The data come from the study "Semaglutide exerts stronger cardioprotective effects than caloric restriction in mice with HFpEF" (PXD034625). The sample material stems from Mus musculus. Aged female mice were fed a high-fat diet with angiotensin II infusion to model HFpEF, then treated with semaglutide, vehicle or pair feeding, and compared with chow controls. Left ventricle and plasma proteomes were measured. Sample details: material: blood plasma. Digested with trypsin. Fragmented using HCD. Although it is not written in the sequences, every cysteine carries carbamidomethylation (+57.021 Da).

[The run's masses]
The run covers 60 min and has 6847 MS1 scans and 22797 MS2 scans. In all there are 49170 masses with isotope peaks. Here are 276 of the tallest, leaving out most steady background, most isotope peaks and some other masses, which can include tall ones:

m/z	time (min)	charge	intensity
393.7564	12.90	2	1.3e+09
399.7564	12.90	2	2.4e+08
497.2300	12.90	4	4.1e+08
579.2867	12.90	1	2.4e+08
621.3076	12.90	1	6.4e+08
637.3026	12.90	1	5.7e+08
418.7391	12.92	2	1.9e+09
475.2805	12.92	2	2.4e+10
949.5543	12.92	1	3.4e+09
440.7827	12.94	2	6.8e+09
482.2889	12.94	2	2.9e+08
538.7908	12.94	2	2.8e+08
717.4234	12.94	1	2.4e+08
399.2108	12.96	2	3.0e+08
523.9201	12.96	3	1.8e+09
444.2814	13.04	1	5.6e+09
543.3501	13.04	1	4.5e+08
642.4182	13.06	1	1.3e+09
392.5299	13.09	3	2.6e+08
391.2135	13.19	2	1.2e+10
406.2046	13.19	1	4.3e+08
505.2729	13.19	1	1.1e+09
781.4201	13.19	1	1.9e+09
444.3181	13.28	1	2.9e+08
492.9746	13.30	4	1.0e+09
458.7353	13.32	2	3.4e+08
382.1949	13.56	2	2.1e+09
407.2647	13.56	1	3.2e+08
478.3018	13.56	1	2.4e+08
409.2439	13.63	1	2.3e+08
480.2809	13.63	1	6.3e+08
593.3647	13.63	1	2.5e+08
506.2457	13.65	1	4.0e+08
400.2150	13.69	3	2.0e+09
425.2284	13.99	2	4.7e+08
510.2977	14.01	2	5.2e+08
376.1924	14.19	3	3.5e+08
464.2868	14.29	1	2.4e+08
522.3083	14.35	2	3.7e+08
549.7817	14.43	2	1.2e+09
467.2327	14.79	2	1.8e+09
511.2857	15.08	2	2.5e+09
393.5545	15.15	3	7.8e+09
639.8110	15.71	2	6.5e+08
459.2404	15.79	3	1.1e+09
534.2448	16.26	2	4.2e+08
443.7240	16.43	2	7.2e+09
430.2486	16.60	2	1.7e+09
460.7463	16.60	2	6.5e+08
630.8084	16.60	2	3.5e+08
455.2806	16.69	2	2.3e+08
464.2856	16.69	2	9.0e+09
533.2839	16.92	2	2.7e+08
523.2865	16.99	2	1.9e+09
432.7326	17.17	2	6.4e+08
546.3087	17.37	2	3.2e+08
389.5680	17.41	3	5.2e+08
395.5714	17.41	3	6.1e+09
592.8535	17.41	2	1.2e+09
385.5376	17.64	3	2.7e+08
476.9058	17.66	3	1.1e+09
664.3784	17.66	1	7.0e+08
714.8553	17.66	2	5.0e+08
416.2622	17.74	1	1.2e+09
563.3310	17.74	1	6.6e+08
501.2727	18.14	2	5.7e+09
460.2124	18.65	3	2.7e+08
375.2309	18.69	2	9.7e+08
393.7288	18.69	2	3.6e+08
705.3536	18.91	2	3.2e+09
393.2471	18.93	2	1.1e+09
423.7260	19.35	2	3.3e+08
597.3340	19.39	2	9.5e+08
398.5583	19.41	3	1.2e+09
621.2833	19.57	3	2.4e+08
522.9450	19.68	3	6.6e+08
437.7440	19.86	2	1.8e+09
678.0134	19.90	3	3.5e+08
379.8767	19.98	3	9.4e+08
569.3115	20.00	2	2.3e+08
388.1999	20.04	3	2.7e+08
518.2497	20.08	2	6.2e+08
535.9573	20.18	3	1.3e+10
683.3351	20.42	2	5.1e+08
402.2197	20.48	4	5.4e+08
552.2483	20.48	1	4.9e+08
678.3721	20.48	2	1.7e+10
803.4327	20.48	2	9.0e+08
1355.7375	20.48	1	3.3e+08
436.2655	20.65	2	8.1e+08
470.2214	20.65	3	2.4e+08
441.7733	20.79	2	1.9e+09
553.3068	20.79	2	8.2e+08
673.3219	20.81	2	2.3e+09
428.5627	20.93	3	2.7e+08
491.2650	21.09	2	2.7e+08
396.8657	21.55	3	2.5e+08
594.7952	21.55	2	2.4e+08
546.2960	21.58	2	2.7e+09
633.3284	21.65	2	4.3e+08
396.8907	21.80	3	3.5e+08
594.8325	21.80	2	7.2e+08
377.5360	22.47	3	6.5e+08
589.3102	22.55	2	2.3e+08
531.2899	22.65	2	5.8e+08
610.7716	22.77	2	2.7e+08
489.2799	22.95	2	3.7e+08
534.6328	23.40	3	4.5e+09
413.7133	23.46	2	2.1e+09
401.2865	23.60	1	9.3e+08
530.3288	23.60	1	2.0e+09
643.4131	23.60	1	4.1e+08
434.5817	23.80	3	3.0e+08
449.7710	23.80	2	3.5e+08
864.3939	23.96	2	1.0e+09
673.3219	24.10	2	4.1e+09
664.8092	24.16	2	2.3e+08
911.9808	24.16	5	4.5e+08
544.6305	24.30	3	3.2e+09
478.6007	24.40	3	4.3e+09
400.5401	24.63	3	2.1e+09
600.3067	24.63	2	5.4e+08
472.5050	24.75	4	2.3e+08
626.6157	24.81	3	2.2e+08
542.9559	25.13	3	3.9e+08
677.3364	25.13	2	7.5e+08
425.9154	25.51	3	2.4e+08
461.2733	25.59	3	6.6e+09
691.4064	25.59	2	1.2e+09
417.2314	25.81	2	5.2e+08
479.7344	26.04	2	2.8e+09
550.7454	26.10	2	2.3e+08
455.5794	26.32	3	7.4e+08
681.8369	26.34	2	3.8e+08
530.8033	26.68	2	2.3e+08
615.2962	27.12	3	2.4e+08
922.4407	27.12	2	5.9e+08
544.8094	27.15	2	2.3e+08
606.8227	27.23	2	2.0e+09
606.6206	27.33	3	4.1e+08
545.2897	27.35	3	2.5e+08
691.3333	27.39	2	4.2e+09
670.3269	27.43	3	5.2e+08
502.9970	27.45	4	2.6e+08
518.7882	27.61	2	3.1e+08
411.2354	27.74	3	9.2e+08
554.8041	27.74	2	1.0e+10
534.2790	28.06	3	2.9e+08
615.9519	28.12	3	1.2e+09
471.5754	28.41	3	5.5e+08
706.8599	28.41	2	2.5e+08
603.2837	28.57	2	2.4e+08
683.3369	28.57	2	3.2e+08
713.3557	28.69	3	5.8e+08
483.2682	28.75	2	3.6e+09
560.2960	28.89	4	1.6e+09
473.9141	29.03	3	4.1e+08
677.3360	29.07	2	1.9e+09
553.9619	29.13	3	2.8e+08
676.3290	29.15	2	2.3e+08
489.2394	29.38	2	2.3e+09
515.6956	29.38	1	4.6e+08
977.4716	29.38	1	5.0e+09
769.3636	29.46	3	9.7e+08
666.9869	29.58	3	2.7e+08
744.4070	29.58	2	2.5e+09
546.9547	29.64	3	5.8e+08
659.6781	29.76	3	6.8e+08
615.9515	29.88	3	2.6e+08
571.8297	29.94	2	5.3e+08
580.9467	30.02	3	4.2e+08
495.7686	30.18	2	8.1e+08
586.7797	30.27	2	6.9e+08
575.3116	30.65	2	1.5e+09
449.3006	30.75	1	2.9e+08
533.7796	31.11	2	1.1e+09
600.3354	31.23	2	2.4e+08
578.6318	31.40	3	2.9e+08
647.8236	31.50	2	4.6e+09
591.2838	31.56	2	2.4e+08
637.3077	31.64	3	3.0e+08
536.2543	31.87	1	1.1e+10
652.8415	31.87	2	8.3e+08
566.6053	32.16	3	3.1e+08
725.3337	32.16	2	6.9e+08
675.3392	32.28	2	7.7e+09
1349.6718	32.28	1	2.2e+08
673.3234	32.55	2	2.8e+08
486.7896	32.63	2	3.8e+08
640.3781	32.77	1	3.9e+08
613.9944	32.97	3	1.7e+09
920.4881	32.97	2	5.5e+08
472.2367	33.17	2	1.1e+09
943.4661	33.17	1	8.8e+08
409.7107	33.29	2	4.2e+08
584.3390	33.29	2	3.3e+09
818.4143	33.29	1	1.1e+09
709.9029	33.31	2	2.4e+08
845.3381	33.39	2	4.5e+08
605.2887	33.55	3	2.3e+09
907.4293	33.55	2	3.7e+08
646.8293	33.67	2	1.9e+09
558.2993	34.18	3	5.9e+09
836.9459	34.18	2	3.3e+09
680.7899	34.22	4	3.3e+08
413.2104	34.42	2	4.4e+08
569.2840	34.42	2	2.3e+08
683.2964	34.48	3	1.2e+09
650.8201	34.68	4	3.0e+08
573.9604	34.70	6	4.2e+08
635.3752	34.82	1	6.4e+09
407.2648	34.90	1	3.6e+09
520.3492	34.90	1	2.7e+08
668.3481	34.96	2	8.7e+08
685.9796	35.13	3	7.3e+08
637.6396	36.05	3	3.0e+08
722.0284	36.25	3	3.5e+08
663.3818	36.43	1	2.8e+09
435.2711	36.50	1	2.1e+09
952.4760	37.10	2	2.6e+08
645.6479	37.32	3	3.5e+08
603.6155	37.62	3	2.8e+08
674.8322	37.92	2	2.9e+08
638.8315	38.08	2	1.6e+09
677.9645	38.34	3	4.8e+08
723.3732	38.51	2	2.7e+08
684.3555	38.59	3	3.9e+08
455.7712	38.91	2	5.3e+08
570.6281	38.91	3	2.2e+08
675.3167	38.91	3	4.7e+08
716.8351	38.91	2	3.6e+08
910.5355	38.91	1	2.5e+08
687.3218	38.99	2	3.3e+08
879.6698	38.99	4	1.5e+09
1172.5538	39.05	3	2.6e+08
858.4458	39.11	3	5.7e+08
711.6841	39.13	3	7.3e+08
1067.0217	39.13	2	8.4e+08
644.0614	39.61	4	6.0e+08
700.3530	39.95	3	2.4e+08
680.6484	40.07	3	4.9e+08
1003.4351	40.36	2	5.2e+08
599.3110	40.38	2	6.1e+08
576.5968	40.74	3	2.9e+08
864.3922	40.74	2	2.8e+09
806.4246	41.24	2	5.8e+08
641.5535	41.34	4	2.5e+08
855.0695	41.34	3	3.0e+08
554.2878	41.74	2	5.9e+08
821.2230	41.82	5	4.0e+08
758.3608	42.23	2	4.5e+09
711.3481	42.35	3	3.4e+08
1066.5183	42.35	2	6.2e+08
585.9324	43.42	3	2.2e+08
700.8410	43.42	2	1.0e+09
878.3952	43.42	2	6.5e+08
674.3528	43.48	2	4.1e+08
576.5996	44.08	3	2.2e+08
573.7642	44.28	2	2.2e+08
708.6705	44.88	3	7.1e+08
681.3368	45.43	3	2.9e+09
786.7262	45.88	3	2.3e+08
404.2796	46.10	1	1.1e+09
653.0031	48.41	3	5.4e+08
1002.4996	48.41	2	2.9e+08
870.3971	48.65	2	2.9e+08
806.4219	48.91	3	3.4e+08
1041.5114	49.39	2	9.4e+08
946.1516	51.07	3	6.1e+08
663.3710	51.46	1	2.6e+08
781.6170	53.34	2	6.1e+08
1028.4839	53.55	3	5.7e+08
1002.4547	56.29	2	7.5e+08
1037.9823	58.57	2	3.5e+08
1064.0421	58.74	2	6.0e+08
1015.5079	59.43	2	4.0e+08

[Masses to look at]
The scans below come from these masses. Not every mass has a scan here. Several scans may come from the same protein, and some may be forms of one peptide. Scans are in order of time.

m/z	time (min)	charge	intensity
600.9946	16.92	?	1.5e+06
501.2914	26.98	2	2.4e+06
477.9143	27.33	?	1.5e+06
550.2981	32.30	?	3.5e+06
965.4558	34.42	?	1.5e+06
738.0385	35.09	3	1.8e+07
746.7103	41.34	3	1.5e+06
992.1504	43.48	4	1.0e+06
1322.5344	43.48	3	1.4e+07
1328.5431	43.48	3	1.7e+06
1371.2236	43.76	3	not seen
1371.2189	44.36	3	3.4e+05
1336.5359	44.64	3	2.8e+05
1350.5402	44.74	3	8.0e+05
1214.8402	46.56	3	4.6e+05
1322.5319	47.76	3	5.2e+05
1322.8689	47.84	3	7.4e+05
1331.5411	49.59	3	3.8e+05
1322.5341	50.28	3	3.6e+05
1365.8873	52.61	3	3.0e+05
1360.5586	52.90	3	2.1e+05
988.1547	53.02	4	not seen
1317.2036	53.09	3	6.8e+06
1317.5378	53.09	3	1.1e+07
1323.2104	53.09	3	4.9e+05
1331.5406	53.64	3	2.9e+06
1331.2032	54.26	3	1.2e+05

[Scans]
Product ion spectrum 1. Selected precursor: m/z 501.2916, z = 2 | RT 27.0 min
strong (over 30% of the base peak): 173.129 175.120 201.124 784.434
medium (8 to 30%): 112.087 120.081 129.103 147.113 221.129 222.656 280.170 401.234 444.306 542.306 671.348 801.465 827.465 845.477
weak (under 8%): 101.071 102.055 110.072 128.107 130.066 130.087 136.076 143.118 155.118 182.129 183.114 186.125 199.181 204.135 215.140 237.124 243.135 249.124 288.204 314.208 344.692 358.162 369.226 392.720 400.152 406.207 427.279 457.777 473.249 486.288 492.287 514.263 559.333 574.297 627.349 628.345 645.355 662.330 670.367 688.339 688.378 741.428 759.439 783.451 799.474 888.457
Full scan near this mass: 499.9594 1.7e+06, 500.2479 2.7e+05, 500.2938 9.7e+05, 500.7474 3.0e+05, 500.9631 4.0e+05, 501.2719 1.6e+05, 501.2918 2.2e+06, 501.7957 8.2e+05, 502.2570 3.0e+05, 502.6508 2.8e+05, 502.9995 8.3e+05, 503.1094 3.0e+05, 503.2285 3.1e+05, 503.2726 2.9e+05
Ranked matches:
* TVIERLDR, probability 90%
From: ArhGAP9 (Arhgap9, Q1HDU4)
Interpreted peaks:
imm(E): 102.055
imm(R-NH3): 112.087
a2+: 173.129
y1+: 175.120
b2-H2O+: 183.114
b2+: 201.124
internal-IE-CO: 215.140
internal-IE: 243.135
y4++: 280.170
b3+: 314.208
y5++: 344.692
y6-NH3++: 392.720
y6++: 401.234
parent-H2O++: 492.287
internal-ERLD: 514.263
y4-NH3+: 542.306
y4+: 559.333
y5-H2O+: 670.367
y5-NH3+: 671.348
y5+: 688.378
y6-H2O+: 783.451
y6-NH3+: 784.434
a7+: 799.474
y6+: 801.465
b7+: 827.465

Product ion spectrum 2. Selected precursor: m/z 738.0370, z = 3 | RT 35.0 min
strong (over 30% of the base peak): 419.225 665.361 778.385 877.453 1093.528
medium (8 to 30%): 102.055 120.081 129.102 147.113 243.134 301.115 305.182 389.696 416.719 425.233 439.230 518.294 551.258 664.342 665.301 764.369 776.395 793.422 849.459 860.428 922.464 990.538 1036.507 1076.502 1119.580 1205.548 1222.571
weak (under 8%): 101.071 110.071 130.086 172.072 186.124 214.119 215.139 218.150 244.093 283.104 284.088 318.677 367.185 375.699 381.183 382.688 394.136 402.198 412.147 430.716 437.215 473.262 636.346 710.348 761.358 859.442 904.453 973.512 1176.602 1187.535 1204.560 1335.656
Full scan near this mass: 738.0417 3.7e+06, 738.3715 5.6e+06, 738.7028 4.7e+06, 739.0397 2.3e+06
Ranked matches:
* LGEHNINVLEGNEQFVNSAK, probability 99%
From: Trypsin-4 (Try4, Q9R0T7) (or a close relative)
Interpreted peaks:
imm(Q): 101.071
imm(E): 102.055
imm(H): 110.071
imm(F): 120.081
y1-H2O+: 129.102
y1-NH3+: 130.086
y1+: 147.113
internal-GN: 172.072
internal-NV-CO: 186.124
internal-NV: 214.119
internal-LE-CO: 215.139
y2+: 218.150
internal-LE: 243.134
internal-NE: 244.093
internal-EGN-H2O: 283.104
internal-EGN: 301.115
y3+: 305.182
b7-NH3++: 381.183
b7++: 389.696
y4-NH3+: 402.198
y4+: 419.225
b8-NH3++: 430.716
b4+: 437.215
b8++: 439.230
y5+: 518.294
b5+: 551.258
a6+: 636.346
b6+: 664.342
y6+: 665.361
b13++: 710.348
b7-NH3+: 761.358
y7-NH3+: 776.395
b7+: 778.385
y7+: 793.422
a8+: 849.459
b8-H2O+: 859.442
b8-NH3+: 860.428
b8+: 877.453
y8-H2O+: 904.453
y8+: 922.464
b9-NH3+: 973.512
b9+: 990.538
y9+: 1036.507
y10-NH3+: 1076.502
y10+: 1093.528
b10+: 1119.580
b11+: 1176.602
y11-H2O+: 1204.560
y11-NH3+: 1205.548
y11+: 1222.571
y12+: 1335.656

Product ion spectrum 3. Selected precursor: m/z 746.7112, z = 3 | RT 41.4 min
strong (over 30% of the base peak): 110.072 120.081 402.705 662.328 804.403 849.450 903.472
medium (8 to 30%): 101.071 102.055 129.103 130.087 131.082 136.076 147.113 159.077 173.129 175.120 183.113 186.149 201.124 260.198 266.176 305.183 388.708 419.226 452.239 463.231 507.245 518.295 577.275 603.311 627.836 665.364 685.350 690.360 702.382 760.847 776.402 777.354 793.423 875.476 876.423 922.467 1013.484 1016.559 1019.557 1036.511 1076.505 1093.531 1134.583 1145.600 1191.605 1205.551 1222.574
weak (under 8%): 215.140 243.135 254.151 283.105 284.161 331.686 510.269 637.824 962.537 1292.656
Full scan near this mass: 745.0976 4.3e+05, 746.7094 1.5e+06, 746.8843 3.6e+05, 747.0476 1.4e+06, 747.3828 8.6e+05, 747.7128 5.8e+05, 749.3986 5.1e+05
Compared with scan 2, the neutral mass is about 26.02 Da heavier. The peaks in common include that scan's y4+, y5+, y6+, y7+, y8+, y9+, y10+ and y11+. Shifted by that mass, divided by the ion's charge: scan 2's b4+ to 463.231, b5+ to 577.275, b6+ to 690.360, b7+ to 804.403, b7++ to 402.705.
Ranked matches:
* [Delta:H(2)C(2)]-LGEHNINVLEGNEQFVNSAK, probability 85%
From: Trypsin-4 (Try4, Q9R0T7) (or a close relative)
Interpreted peaks:
imm(Q): 101.071
imm(E): 102.055
imm(H): 110.072
imm(F): 120.081
y1-H2O+: 129.103
y1-NH3+: 130.087
internal-SA-CO: 131.082
y1+: 147.113
internal-SA: 159.077
y2-NH3+: 201.124
internal-LE-CO: 215.140
internal-LE: 243.135
y3+: 305.183
b7++: 402.705
y4+: 419.226
b8++: 452.239
b4+: 463.231
y5+: 518.295
b5+: 577.275
y6+: 665.364
b6+: 690.360
y7-NH3+: 776.402
y7+: 793.423
b7+: 804.403
a8+: 875.476
b8+: 903.472
y8+: 922.467
b9+: 1016.559
y9+: 1036.511
y10-NH3+: 1076.505
y10+: 1093.531
b10+: 1145.600
y11-NH3+: 1205.551
y11+: 1222.574

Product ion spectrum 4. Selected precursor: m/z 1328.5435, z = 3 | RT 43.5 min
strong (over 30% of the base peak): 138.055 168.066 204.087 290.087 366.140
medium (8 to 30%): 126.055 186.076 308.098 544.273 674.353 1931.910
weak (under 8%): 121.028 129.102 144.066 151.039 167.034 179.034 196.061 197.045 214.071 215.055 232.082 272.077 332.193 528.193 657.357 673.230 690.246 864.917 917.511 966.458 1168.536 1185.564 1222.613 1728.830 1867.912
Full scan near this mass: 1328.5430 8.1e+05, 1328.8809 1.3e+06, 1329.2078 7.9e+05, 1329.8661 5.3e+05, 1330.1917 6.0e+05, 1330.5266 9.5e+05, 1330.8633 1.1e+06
Ranked matches:
* YTGN[Glycan:HexNAc4Hex7NeuGc1]ASAM[Oxidation]FILPDQGK via the M+1 peak, probability 90%
From: a variant or close relative of Serine protease inhibitor A3N (Serpina3n, Q91WP6)
Interpreted peaks:
y1-H2O+: 129.102
oxonium HexNAc fragment: 138.055
oxonium HexNAc fragment: 144.066
oxonium HexNAc-2H2O: 168.066
oxonium HexNAc-H2O: 186.076
oxonium HexNAc: 204.087
oxonium NeuGc-H2O: 290.087
oxonium NeuGc: 308.098
y3+: 332.193
oxonium HexHexNAc: 366.140
oxonium Hex2HexNAc: 528.193
y5+: 544.273
y6+: 657.357
Y0++: 864.917
y8+: 917.511
Y1++: 966.458
b11-NH3+: 1168.536
b11+: 1185.564
y11+: 1222.613
Y0+: 1728.830
Y1+: 1931.910

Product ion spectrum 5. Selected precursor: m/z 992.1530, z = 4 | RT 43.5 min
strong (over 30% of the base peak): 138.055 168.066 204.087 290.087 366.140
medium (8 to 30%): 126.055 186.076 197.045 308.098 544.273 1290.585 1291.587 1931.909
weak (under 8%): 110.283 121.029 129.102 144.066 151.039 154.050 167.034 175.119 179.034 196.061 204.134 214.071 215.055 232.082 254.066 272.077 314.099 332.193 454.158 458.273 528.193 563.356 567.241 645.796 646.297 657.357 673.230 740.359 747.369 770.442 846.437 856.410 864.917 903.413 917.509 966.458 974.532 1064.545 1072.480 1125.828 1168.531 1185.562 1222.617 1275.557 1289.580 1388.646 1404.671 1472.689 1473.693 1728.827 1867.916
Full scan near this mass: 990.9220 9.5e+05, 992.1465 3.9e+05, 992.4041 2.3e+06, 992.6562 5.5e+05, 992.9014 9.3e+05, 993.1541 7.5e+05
Ranked matches:
* YTGN[Glycan:HexNAc4Hex5NeuGc2]ASAM[Oxidation]FILPDQGK, probability 90%
From: a variant or close relative of Serine protease inhibitor A3N (Serpina3n, Q91WP6)
Interpreted peaks:
y1-H2O+: 129.102
oxonium HexNAc fragment: 138.055
oxonium HexNAc fragment: 144.066
oxonium HexNAc-2H2O: 168.066
oxonium HexNAc-H2O: 186.076
oxonium HexNAc: 204.087
y2+: 204.134
oxonium NeuGc-H2O: 290.087
oxonium NeuGc: 308.098
y3+: 332.193
oxonium HexHexNAc: 366.140
oxonium Hex2HexNAc: 528.193
y5+: 544.273
y6+: 657.357
y7+: 770.442
Y0++: 864.917
y8+: 917.509
Y1++: 966.458
y9+: 1064.545
b10+: 1072.480
b11-NH3+: 1168.531
b11+: 1185.562
y11+: 1222.617
Y0+: 1728.827
Y1+: 1931.909

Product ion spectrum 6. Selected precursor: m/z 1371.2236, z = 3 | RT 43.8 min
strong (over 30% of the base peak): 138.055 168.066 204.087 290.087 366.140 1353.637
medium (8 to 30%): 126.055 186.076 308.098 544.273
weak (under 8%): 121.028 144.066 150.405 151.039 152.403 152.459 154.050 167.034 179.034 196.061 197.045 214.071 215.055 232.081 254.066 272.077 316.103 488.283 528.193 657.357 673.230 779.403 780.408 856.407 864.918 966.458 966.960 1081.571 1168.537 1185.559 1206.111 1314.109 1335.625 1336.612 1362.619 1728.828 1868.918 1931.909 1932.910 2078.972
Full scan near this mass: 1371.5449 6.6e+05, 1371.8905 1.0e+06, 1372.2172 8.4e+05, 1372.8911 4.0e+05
Ranked matches: unknown

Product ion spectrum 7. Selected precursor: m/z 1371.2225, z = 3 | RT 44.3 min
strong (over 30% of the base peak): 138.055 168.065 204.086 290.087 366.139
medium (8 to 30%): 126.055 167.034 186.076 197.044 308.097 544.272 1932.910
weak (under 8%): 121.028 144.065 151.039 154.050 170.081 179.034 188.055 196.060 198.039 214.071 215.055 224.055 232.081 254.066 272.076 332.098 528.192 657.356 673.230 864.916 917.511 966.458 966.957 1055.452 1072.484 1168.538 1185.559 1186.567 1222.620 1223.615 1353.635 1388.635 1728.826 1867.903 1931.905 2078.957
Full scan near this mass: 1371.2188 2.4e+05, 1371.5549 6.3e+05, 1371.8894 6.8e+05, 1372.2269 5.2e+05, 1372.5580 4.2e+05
Ranked matches:
* YTGNASAM[Oxidation]FILPDQGK plus an N-glycan near 2383 Da; its composition is open, probability 90%
From: a variant or close relative of Serine protease inhibitor A3N (Serpina3n, Q91WP6)
Interpreted peaks:
oxonium HexNAc fragment: 138.055
oxonium HexNAc fragment: 144.065
oxonium HexNAc-2H2O: 168.065
oxonium HexNAc-H2O: 186.076
oxonium HexNAc: 204.086
oxonium NeuGc-H2O: 290.087
oxonium NeuGc: 308.097
oxonium HexHexNAc: 366.139
oxonium Hex2HexNAc: 528.192
y5+: 544.272
y6+: 657.356
Y0++: 864.916
y8+: 917.511
Y1++: 966.458
Y1++ isotope: 966.957
b10-NH3+: 1055.452
b10+: 1072.484
b11-NH3+: 1168.538
b11+: 1185.559
b11+ isotope: 1186.567
y11+: 1222.620
y11+ isotope: 1223.615
Y0+: 1728.826
Y1+: 1931.905
Y1+ isotope: 1932.910

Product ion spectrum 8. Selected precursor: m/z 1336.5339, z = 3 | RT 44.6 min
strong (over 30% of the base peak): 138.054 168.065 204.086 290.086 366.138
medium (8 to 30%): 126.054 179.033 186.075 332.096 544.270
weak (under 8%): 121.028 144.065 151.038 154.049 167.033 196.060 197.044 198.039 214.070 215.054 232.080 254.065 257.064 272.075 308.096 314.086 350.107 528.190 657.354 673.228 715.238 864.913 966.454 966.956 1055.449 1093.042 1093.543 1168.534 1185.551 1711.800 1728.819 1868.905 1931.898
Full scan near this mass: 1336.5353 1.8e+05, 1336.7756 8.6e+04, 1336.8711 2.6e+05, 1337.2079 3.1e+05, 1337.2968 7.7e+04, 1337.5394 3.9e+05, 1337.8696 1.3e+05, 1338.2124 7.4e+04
Ranked matches: no reliable match

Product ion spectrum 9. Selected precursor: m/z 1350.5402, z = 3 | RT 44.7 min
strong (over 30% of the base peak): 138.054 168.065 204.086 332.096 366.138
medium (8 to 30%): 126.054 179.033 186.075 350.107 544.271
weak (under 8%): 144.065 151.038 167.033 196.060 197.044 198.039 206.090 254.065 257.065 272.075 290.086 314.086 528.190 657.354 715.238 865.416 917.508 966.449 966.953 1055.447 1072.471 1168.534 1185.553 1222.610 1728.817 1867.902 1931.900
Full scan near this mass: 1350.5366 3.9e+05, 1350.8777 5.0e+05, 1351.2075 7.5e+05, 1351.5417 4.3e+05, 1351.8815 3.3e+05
Ranked matches: no reliable match

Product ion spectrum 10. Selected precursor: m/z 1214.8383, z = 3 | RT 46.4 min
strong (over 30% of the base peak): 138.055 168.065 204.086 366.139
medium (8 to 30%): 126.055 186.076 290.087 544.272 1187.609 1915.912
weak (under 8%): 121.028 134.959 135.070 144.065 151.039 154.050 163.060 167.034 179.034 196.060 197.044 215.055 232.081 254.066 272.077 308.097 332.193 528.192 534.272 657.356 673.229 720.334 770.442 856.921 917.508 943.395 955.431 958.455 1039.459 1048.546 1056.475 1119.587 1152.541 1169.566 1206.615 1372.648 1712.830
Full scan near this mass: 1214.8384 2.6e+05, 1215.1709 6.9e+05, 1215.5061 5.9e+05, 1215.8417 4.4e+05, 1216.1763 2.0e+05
Ranked matches:
* YTGN[Glycan:HexNAc4Hex5NeuGc1]ASAMFILPDQGK, probability 90%
From: a variant or close relative of Serine protease inhibitor A3N (Serpina3n, Q91WP6)
Interpreted peaks:
oxonium HexNAc fragment: 138.055
oxonium HexNAc fragment: 144.065
oxonium HexNAc-2H2O: 168.065
oxonium HexNAc-H2O: 186.076
oxonium HexNAc: 204.086
oxonium NeuGc-H2O: 290.087
oxonium NeuGc: 308.097
y3+: 332.193
oxonium HexHexNAc: 366.139
oxonium Hex2HexNAc: 528.192
y5+: 544.272
y6+: 657.356
y7+: 770.442
Y0++: 856.921
y8+: 917.508
b9+: 943.395
Y1++: 958.455
b10-NH3+: 1039.459
y9+: 1048.546
b10+: 1056.475
y10+: 1119.587
b11-NH3+: 1152.541
b11+: 1169.566
y11+: 1206.615
Y0+: 1712.830
Y1+: 1915.912

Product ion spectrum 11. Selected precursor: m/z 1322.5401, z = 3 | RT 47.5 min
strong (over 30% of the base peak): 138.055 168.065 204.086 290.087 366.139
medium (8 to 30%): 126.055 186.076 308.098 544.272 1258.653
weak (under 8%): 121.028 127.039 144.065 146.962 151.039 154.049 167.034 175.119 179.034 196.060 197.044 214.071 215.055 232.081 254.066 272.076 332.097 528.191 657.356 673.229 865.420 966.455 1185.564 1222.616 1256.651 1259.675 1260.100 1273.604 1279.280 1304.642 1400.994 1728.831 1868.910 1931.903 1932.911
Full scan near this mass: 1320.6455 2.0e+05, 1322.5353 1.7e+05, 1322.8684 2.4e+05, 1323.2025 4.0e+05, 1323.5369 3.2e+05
Ranked matches:
* YTGN[Glycan:HexNAc4Hex5NeuGc2]ASAM[Oxidation]FILPDQGK, probability 90%
From: a variant or close relative of Serine protease inhibitor A3N (Serpina3n, Q91WP6)
Interpreted peaks:
oxonium HexNAc fragment: 138.055
oxonium HexNAc fragment: 144.065
oxonium HexNAc-2H2O: 168.065
oxonium HexNAc-H2O: 186.076
oxonium HexNAc: 204.086
oxonium NeuGc-H2O: 290.087
oxonium NeuGc: 308.098
oxonium HexHexNAc: 366.139
oxonium Hex2HexNAc: 528.191
y5+: 544.272
y6+: 657.356
Y1++: 966.455
b11+: 1185.564
y11+: 1222.616
Y0+: 1728.831
Y1+: 1931.903
Y1+ isotope: 1932.911

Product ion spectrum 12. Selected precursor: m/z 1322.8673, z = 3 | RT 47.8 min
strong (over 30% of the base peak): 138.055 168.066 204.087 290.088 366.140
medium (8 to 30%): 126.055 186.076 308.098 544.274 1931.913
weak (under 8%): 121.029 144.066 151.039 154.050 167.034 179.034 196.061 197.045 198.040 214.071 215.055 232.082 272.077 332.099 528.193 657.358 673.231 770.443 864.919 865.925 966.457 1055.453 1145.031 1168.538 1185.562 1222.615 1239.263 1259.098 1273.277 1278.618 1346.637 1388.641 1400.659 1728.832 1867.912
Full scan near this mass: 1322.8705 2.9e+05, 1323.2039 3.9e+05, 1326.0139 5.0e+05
Ranked matches:
* YTGN[Glycan:HexNAc4Hex5NeuGc2]ASAM[Oxidation]FILPDQGK via the M+1 peak, probability 90%
From: a variant or close relative of Serine protease inhibitor A3N (Serpina3n, Q91WP6)
Interpreted peaks:
oxonium HexNAc fragment: 138.055
oxonium HexNAc fragment: 144.066
oxonium HexNAc-2H2O: 168.066
oxonium HexNAc-H2O: 186.076
oxonium HexNAc: 204.087
oxonium NeuGc-H2O: 290.088
oxonium NeuGc: 308.098
oxonium HexHexNAc: 366.140
oxonium Hex2HexNAc: 528.193
y5+: 544.274
y6+: 657.358
y7+: 770.443
Y0++: 864.919
Y1++: 966.457
b10-NH3+: 1055.453
b11-NH3+: 1168.538
b11+: 1185.562
y11+: 1222.615
Y0+: 1728.832
Y1+: 1931.913

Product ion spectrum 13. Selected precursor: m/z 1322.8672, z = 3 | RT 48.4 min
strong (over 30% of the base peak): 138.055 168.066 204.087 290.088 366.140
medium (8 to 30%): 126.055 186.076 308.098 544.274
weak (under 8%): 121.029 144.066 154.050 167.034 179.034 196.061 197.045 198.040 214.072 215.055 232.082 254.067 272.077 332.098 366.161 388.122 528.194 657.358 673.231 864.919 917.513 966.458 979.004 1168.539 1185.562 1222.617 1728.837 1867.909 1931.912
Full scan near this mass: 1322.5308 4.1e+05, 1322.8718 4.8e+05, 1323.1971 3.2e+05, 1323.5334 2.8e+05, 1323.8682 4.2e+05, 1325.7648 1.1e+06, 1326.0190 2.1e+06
Ranked matches:
* YTGN[Glycan:HexNAc4Hex5NeuGc2]ASAM[Oxidation]FILPDQGK via the M+1 peak, probability 90%
From: a variant or close relative of Serine protease inhibitor A3N (Serpina3n, Q91WP6)
Interpreted peaks:
oxonium HexNAc fragment: 138.055
oxonium HexNAc fragment: 144.066
oxonium HexNAc-2H2O: 168.066
oxonium HexNAc-H2O: 186.076
oxonium HexNAc: 204.087
oxonium NeuGc-H2O: 290.088
oxonium NeuGc: 308.098
oxonium HexHexNAc: 366.140
oxonium Hex2HexNAc: 528.194
y5+: 544.274
y6+: 657.358
Y0++: 864.919
y8+: 917.513
Y1++: 966.458
b11-NH3+: 1168.539
b11+: 1185.562
y11+: 1222.617
Y0+: 1728.837
Y1+: 1931.912

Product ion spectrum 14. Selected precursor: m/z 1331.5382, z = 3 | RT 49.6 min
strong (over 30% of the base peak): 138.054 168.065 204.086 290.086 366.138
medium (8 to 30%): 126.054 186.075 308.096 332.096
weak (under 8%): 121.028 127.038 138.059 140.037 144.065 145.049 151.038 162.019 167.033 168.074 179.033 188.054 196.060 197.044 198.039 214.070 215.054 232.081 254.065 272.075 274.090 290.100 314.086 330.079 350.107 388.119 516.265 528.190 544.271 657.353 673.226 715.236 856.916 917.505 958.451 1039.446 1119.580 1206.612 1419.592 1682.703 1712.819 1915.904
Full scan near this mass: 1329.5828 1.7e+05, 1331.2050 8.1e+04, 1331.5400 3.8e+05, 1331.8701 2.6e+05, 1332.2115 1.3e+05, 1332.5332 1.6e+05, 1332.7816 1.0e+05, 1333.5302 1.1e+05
Ranked matches:
* YTGN[Glycan:HexNAc5Hex4NeuGc2]ASAMFILPDQGK via the M+2 peak, probability 90%
From: a variant or close relative of Serine protease inhibitor A3N (Serpina3n, Q91WP6)
Interpreted peaks:
oxonium HexNAc fragment: 138.054
oxonium HexNAc fragment: 144.065
oxonium HexNAc-2H2O: 168.065
oxonium HexNAc-H2O: 186.075
oxonium HexNAc: 204.086
oxonium NeuGc-H2O: 290.086
oxonium NeuGc: 308.096
oxonium HexHexNAc: 366.138
y9-NH3++: 516.265
oxonium Hex2HexNAc: 528.190
y5+: 544.271
y6+: 657.353
Y0++: 856.916
y8+: 917.505
Y1++: 958.451
b10-NH3+: 1039.446
y10+: 1119.580
y11+: 1206.612
Y0+: 1712.819
Y1+: 1915.904

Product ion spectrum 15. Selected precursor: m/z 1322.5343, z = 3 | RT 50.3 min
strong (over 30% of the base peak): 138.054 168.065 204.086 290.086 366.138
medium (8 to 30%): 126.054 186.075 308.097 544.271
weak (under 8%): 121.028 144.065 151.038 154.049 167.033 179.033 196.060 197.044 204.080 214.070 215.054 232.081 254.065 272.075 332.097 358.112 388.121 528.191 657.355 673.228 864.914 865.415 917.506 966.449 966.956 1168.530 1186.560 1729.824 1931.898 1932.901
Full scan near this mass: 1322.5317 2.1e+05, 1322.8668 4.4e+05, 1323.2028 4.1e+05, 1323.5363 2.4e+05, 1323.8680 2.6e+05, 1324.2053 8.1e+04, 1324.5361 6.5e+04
Ranked matches:
* YTGN[Glycan:HexNAc4Hex5NeuGc2]ASAM[Oxidation]FILPDQGK, probability 90%
From: a variant or close relative of Serine protease inhibitor A3N (Serpina3n, Q91WP6)
Interpreted peaks:
oxonium HexNAc fragment: 138.054
oxonium HexNAc fragment: 144.065
oxonium HexNAc-2H2O: 168.065
oxonium HexNAc-H2O: 186.075
oxonium HexNAc: 204.086
oxonium NeuGc-H2O: 290.086
oxonium NeuGc: 308.097
oxonium HexHexNAc: 366.138
oxonium Hex2HexNAc: 528.191
y5+: 544.271
y6+: 657.355
Y0++: 864.914
Y0++ isotope: 865.415
y8+: 917.506
Y1++: 966.449
Y1++ isotope: 966.956
b11-NH3+: 1168.530
Y1+: 1931.898
Y1+ isotope: 1932.901

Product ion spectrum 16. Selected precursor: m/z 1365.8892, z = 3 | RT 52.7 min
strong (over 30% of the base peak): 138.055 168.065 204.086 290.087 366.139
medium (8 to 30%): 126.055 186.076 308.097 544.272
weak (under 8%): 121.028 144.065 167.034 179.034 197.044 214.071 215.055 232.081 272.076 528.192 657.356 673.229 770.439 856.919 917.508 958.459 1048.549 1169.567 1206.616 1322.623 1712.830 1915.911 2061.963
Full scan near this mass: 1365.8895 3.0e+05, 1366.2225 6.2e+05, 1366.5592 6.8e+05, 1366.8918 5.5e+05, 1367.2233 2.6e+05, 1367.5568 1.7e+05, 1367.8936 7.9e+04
Ranked matches:
* YTGN[Glycan:HexNAc4Hex5Fuc1NeuGc2]ASAMFILPDQGK, probability 90%
From: a variant or close relative of Serine protease inhibitor A3N (Serpina3n, Q91WP6)
Interpreted peaks:
oxonium HexNAc fragment: 138.055
oxonium HexNAc fragment: 144.065
oxonium HexNAc-2H2O: 168.065
oxonium HexNAc-H2O: 186.076
oxonium HexNAc: 204.086
oxonium NeuGc-H2O: 290.087
oxonium NeuGc: 308.097
oxonium HexHexNAc: 366.139
oxonium Hex2HexNAc: 528.192
y5+: 544.272
y6+: 657.356
y7+: 770.439
Y0++: 856.919
y8+: 917.508
Y1++: 958.459
y9+: 1048.549
b11+: 1169.567
y11+: 1206.616
Y0+: 1712.830
Y1+: 1915.911
Y1+Fuc+: 2061.963

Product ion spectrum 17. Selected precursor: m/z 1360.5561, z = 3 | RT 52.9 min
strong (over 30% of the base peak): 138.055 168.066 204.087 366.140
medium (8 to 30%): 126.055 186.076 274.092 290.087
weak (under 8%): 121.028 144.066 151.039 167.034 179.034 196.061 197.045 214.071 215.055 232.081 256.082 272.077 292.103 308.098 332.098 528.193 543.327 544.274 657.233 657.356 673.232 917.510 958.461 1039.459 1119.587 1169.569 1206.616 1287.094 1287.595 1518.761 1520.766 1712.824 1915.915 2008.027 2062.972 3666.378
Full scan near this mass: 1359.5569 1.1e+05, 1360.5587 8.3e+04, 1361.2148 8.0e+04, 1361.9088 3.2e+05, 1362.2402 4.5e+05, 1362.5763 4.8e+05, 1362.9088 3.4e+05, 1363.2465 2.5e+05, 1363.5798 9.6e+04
Ranked matches:
* YTGNASAMFILPDQGK carrying about 2367 Da of N-glycan of unsettled composition, probability 90%
From: a variant or close relative of Serine protease inhibitor A3N (Serpina3n, Q91WP6)
Interpreted peaks:
oxonium HexNAc fragment: 138.055
oxonium HexNAc fragment: 144.066
oxonium HexNAc-2H2O: 168.066
oxonium HexNAc-H2O: 186.076
oxonium HexNAc: 204.087
oxonium NeuAc-H2O: 274.092
oxonium NeuAc: 292.103
oxonium HexHexNAc: 366.140
oxonium Hex2HexNAc: 528.193
y5+: 544.274
oxonium HexHexNAcNeuAc: 657.233
y6+: 657.356
y8+: 917.510
Y1++: 958.461
b10-NH3+: 1039.459
y10+: 1119.587
b11+: 1169.569
y11+: 1206.616
Y0+: 1712.824
Y1+: 1915.915

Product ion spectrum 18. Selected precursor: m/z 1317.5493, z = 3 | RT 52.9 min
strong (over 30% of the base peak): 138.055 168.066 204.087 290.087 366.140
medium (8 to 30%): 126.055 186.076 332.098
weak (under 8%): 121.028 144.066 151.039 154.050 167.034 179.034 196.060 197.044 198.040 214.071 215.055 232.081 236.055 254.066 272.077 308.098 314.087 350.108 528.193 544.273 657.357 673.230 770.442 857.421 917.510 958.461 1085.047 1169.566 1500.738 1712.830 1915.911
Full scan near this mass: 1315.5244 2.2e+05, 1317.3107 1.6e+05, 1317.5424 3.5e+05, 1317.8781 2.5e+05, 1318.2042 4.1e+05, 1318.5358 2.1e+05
Ranked matches:
* YTGNASAMFILPDQGK carrying about 2238 Da of N-glycan of unsettled composition, probability 90%
From: a variant or close relative of Serine protease inhibitor A3N (Serpina3n, Q91WP6)
Interpreted peaks:
oxonium HexNAc fragment: 138.055
oxonium HexNAc fragment: 144.066
oxonium HexNAc-2H2O: 168.066
oxonium HexNAc-H2O: 186.076
oxonium HexNAc: 204.087
oxonium HexHexNAc: 366.140
oxonium Hex2HexNAc: 528.193
y5+: 544.273
y6+: 657.357
y7+: 770.442
y8+: 917.510
Y1++: 958.461
b11+: 1169.566
Y0+: 1712.830
Y1+: 1915.911

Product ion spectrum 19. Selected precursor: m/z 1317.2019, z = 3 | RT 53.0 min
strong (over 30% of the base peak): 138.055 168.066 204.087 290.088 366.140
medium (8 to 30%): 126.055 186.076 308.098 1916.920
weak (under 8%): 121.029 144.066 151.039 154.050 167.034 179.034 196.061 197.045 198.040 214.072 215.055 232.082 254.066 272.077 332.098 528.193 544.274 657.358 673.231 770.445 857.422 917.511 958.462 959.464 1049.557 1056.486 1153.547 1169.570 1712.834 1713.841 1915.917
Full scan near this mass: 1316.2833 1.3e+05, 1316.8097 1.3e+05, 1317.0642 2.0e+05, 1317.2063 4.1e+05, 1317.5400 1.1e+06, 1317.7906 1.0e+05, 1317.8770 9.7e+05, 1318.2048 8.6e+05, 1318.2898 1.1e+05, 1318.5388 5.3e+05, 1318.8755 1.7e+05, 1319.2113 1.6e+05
Ranked matches:
* YTGN[Glycan:HexNAc4Hex5NeuGc2]ASAMFILPDQGK, probability 90%
From: a variant or close relative of Serine protease inhibitor A3N (Serpina3n, Q91WP6)
Interpreted peaks:
oxonium HexNAc fragment: 138.055
oxonium HexNAc fragment: 144.066
oxonium HexNAc-2H2O: 168.066
oxonium HexNAc-H2O: 186.076
oxonium HexNAc: 204.087
oxonium NeuGc-H2O: 290.088
oxonium NeuGc: 308.098
oxonium HexHexNAc: 366.140
oxonium Hex2HexNAc: 528.193
y5+: 544.274
y6+: 657.358
y7+: 770.445
y8+: 917.511
Y1++: 958.462
b10+: 1056.486
b11+: 1169.570
Y0+: 1712.834
Y0+ isotope: 1713.841
Y1+: 1915.917
Y1+ isotope: 1916.920

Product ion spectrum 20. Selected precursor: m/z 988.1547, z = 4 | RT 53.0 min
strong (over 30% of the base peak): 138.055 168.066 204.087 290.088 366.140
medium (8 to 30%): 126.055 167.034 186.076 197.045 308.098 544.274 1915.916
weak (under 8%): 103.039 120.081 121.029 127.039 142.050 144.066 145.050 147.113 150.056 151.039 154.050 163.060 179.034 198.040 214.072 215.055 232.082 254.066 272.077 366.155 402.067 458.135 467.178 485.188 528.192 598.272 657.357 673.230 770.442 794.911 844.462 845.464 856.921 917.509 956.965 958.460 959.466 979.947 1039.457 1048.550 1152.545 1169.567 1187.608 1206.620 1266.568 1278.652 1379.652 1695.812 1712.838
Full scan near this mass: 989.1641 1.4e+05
Ranked matches:
* YTGN[Glycan:HexNAc4Hex5NeuGc2]ASAMFILPDQGK, probability 90%
From: a variant or close relative of Serine protease inhibitor A3N (Serpina3n, Q91WP6)
Interpreted peaks:
imm(F): 120.081
oxonium HexNAc fragment: 138.055
oxonium HexNAc fragment: 144.066
y1+: 147.113
oxonium HexNAc-2H2O: 168.066
oxonium HexNAc-H2O: 186.076
oxonium HexNAc: 204.087
oxonium NeuGc-H2O: 290.088
oxonium NeuGc: 308.098
oxonium HexHexNAc: 366.140
oxonium Hex2HexNAc: 528.192
y5+: 544.274
y6+: 657.357
y7+: 770.442
Y0++: 856.921
y8+: 917.509
Y1++: 958.460
b10-NH3+: 1039.457
y9+: 1048.550
b11-NH3+: 1152.545
b11+: 1169.567
y11+: 1206.620
Y0+: 1712.838
Y1+: 1915.916

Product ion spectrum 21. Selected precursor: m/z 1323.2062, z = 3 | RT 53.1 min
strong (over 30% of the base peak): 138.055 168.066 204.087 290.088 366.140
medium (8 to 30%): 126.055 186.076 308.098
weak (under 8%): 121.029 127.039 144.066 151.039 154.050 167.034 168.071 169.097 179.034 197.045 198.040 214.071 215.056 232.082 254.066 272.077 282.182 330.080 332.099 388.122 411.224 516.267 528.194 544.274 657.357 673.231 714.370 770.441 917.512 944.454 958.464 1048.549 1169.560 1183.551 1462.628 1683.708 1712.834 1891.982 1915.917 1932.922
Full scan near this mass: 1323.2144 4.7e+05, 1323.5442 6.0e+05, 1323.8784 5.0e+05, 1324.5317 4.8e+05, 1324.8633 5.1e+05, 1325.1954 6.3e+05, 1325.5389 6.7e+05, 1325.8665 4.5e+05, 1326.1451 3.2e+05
Ranked matches:
* YTGN[Glycan:HexNAc4Hex7NeuGc1]ASAMFILPDQGK via the M+1 peak, probability 90%
From: a variant or close relative of Serine protease inhibitor A3N (Serpina3n, Q91WP6)
Interpreted peaks:
oxonium HexNAc fragment: 138.055
oxonium HexNAc fragment: 144.066
oxonium HexNAc-2H2O: 168.066
oxonium HexNAc-H2O: 186.076
oxonium HexNAc: 204.087
oxonium NeuGc-H2O: 290.088
oxonium NeuGc: 308.098
oxonium HexHexNAc: 366.140
y9-NH3++: 516.267
oxonium Hex2HexNAc: 528.194
y5+: 544.274
y6+: 657.357
y7+: 770.441
y8+: 917.512
Y1++: 958.464
y9+: 1048.549
b11+: 1169.560
Y0+: 1712.834
Y1+: 1915.917

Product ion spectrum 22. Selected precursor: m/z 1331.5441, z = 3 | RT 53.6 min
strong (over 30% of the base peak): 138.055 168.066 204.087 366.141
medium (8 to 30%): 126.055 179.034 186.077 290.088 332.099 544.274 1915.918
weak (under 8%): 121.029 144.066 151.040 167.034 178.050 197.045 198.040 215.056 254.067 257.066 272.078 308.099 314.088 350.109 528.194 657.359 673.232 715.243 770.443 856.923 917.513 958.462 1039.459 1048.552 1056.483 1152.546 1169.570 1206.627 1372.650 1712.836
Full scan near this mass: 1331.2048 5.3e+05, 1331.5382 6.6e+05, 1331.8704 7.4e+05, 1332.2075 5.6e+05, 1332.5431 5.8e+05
Ranked matches:
* YTGN[Glycan:HexNAc5Hex4NeuGc2]ASAMFILPDQGK via the M+2 peak, probability 90%
From: a variant or close relative of Serine protease inhibitor A3N (Serpina3n, Q91WP6)
Interpreted peaks:
oxonium HexNAc fragment: 138.055
oxonium HexNAc fragment: 144.066
oxonium HexNAc-2H2O: 168.066
oxonium HexNAc-H2O: 186.077
oxonium HexNAc: 204.087
oxonium NeuGc-H2O: 290.088
oxonium NeuGc: 308.099
oxonium HexHexNAc: 366.141
oxonium Hex2HexNAc: 528.194
y5+: 544.274
y6+: 657.359
y7+: 770.443
Y0++: 856.923
y8+: 917.513
Y1++: 958.462
b10-NH3+: 1039.459
y9+: 1048.552
b10+: 1056.483
b11-NH3+: 1152.546
b11+: 1169.570
y11+: 1206.627
Y0+: 1712.836
Y1+: 1915.918

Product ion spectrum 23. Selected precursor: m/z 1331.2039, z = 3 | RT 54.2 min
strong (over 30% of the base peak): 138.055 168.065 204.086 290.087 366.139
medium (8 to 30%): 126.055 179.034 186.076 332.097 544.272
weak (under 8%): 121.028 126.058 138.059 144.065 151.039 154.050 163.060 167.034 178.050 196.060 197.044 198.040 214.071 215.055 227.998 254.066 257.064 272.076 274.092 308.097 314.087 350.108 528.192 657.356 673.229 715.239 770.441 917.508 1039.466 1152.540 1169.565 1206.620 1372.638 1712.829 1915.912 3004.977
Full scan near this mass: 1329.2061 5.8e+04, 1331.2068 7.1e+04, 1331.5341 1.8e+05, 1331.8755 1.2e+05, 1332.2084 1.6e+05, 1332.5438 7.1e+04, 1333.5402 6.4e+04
Ranked matches:
* YTGN[Glycan:HexNAc5Hex4NeuGc2]ASAMFILPDQGK via the M+1 peak, probability 90%
From: a variant or close relative of Serine protease inhibitor A3N (Serpina3n, Q91WP6)
Interpreted peaks:
oxonium HexNAc fragment: 138.055
oxonium HexNAc fragment: 144.065
oxonium HexNAc-2H2O: 168.065
oxonium HexNAc-H2O: 186.076
oxonium HexNAc: 204.086
oxonium NeuGc-H2O: 290.087
oxonium NeuGc: 308.097
oxonium HexHexNAc: 366.139
oxonium Hex2HexNAc: 528.192
y5+: 544.272
y6+: 657.356
y7+: 770.441
y8+: 917.508
b11-NH3+: 1152.540
b11+: 1169.565
y11+: 1206.620
Y0+: 1712.829
Y1+: 1915.912

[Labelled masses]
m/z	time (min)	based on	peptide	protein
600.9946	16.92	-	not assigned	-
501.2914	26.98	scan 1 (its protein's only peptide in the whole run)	TVIERLDR	Arhgap9 (rests on one peptide)
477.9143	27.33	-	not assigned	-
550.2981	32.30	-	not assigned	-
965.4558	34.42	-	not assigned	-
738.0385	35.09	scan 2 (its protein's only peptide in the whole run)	LGEHNINVLEGNEQFVNSAK	Try4 (or a close relative) (rests on one peptide)
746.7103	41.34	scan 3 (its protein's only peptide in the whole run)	[Delta:H(2)C(2)]-LGEHNINVLEGNEQFVNSAK	Try4 (or a close relative) (rests on one peptide)
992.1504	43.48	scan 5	YTGN[Glycan:HexNAc4Hex5NeuGc2]ASAM[Oxidation]FILPDQGK	a variant or close relative of Serpina3n
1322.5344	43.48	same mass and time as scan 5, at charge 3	YTGN[Glycan:HexNAc4Hex5NeuGc2]ASAM[Oxidation]FILPDQGK	a variant or close relative of Serpina3n
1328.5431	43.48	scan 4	YTGN[Glycan:HexNAc4Hex7NeuGc1]ASAM[Oxidation]FILPDQGK via the M+1 peak	a variant or close relative of Serpina3n
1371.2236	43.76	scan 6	not assigned	-
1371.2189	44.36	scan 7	YTGNASAM[Oxidation]FILPDQGK plus an N-glycan near 2383 Da; its composition is open	a variant or close relative of Serpina3n
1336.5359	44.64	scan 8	not assigned	-
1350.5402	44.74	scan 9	not assigned	-
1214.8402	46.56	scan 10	YTGN[Glycan:HexNAc4Hex5NeuGc1]ASAMFILPDQGK	a variant or close relative of Serpina3n
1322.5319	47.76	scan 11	YTGN[Glycan:HexNAc4Hex5NeuGc2]ASAM[Oxidation]FILPDQGK	a variant or close relative of Serpina3n
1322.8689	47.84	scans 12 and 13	YTGN[Glycan:HexNAc4Hex5NeuGc2]ASAM[Oxidation]FILPDQGK via the M+1 peak	a variant or close relative of Serpina3n
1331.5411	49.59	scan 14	YTGN[Glycan:HexNAc5Hex4NeuGc2]ASAMFILPDQGK via the M+2 peak	a variant or close relative of Serpina3n
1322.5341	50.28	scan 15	YTGN[Glycan:HexNAc4Hex5NeuGc2]ASAM[Oxidation]FILPDQGK	a variant or close relative of Serpina3n
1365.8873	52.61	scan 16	YTGN[Glycan:HexNAc4Hex5Fuc1NeuGc2]ASAMFILPDQGK	a variant or close relative of Serpina3n
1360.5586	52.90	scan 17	YTGNASAMFILPDQGK carrying about 2367 Da of N-glycan of unsettled composition	a variant or close relative of Serpina3n
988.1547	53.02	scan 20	YTGN[Glycan:HexNAc4Hex5NeuGc2]ASAMFILPDQGK	a variant or close relative of Serpina3n
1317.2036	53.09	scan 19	YTGN[Glycan:HexNAc4Hex5NeuGc2]ASAMFILPDQGK	a variant or close relative of Serpina3n
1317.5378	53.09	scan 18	YTGNASAMFILPDQGK with an N-glycan of about 2238 Da, composition not settled	a variant or close relative of Serpina3n
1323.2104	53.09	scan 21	YTGN[Glycan:HexNAc4Hex7NeuGc1]ASAMFILPDQGK via the M+1 peak	a variant or close relative of Serpina3n
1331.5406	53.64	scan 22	YTGN[Glycan:HexNAc5Hex4NeuGc2]ASAMFILPDQGK via the M+2 peak	a variant or close relative of Serpina3n
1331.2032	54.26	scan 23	YTGN[Glycan:HexNAc5Hex4NeuGc2]ASAMFILPDQGK via the M+1 peak	a variant or close relative of Serpina3n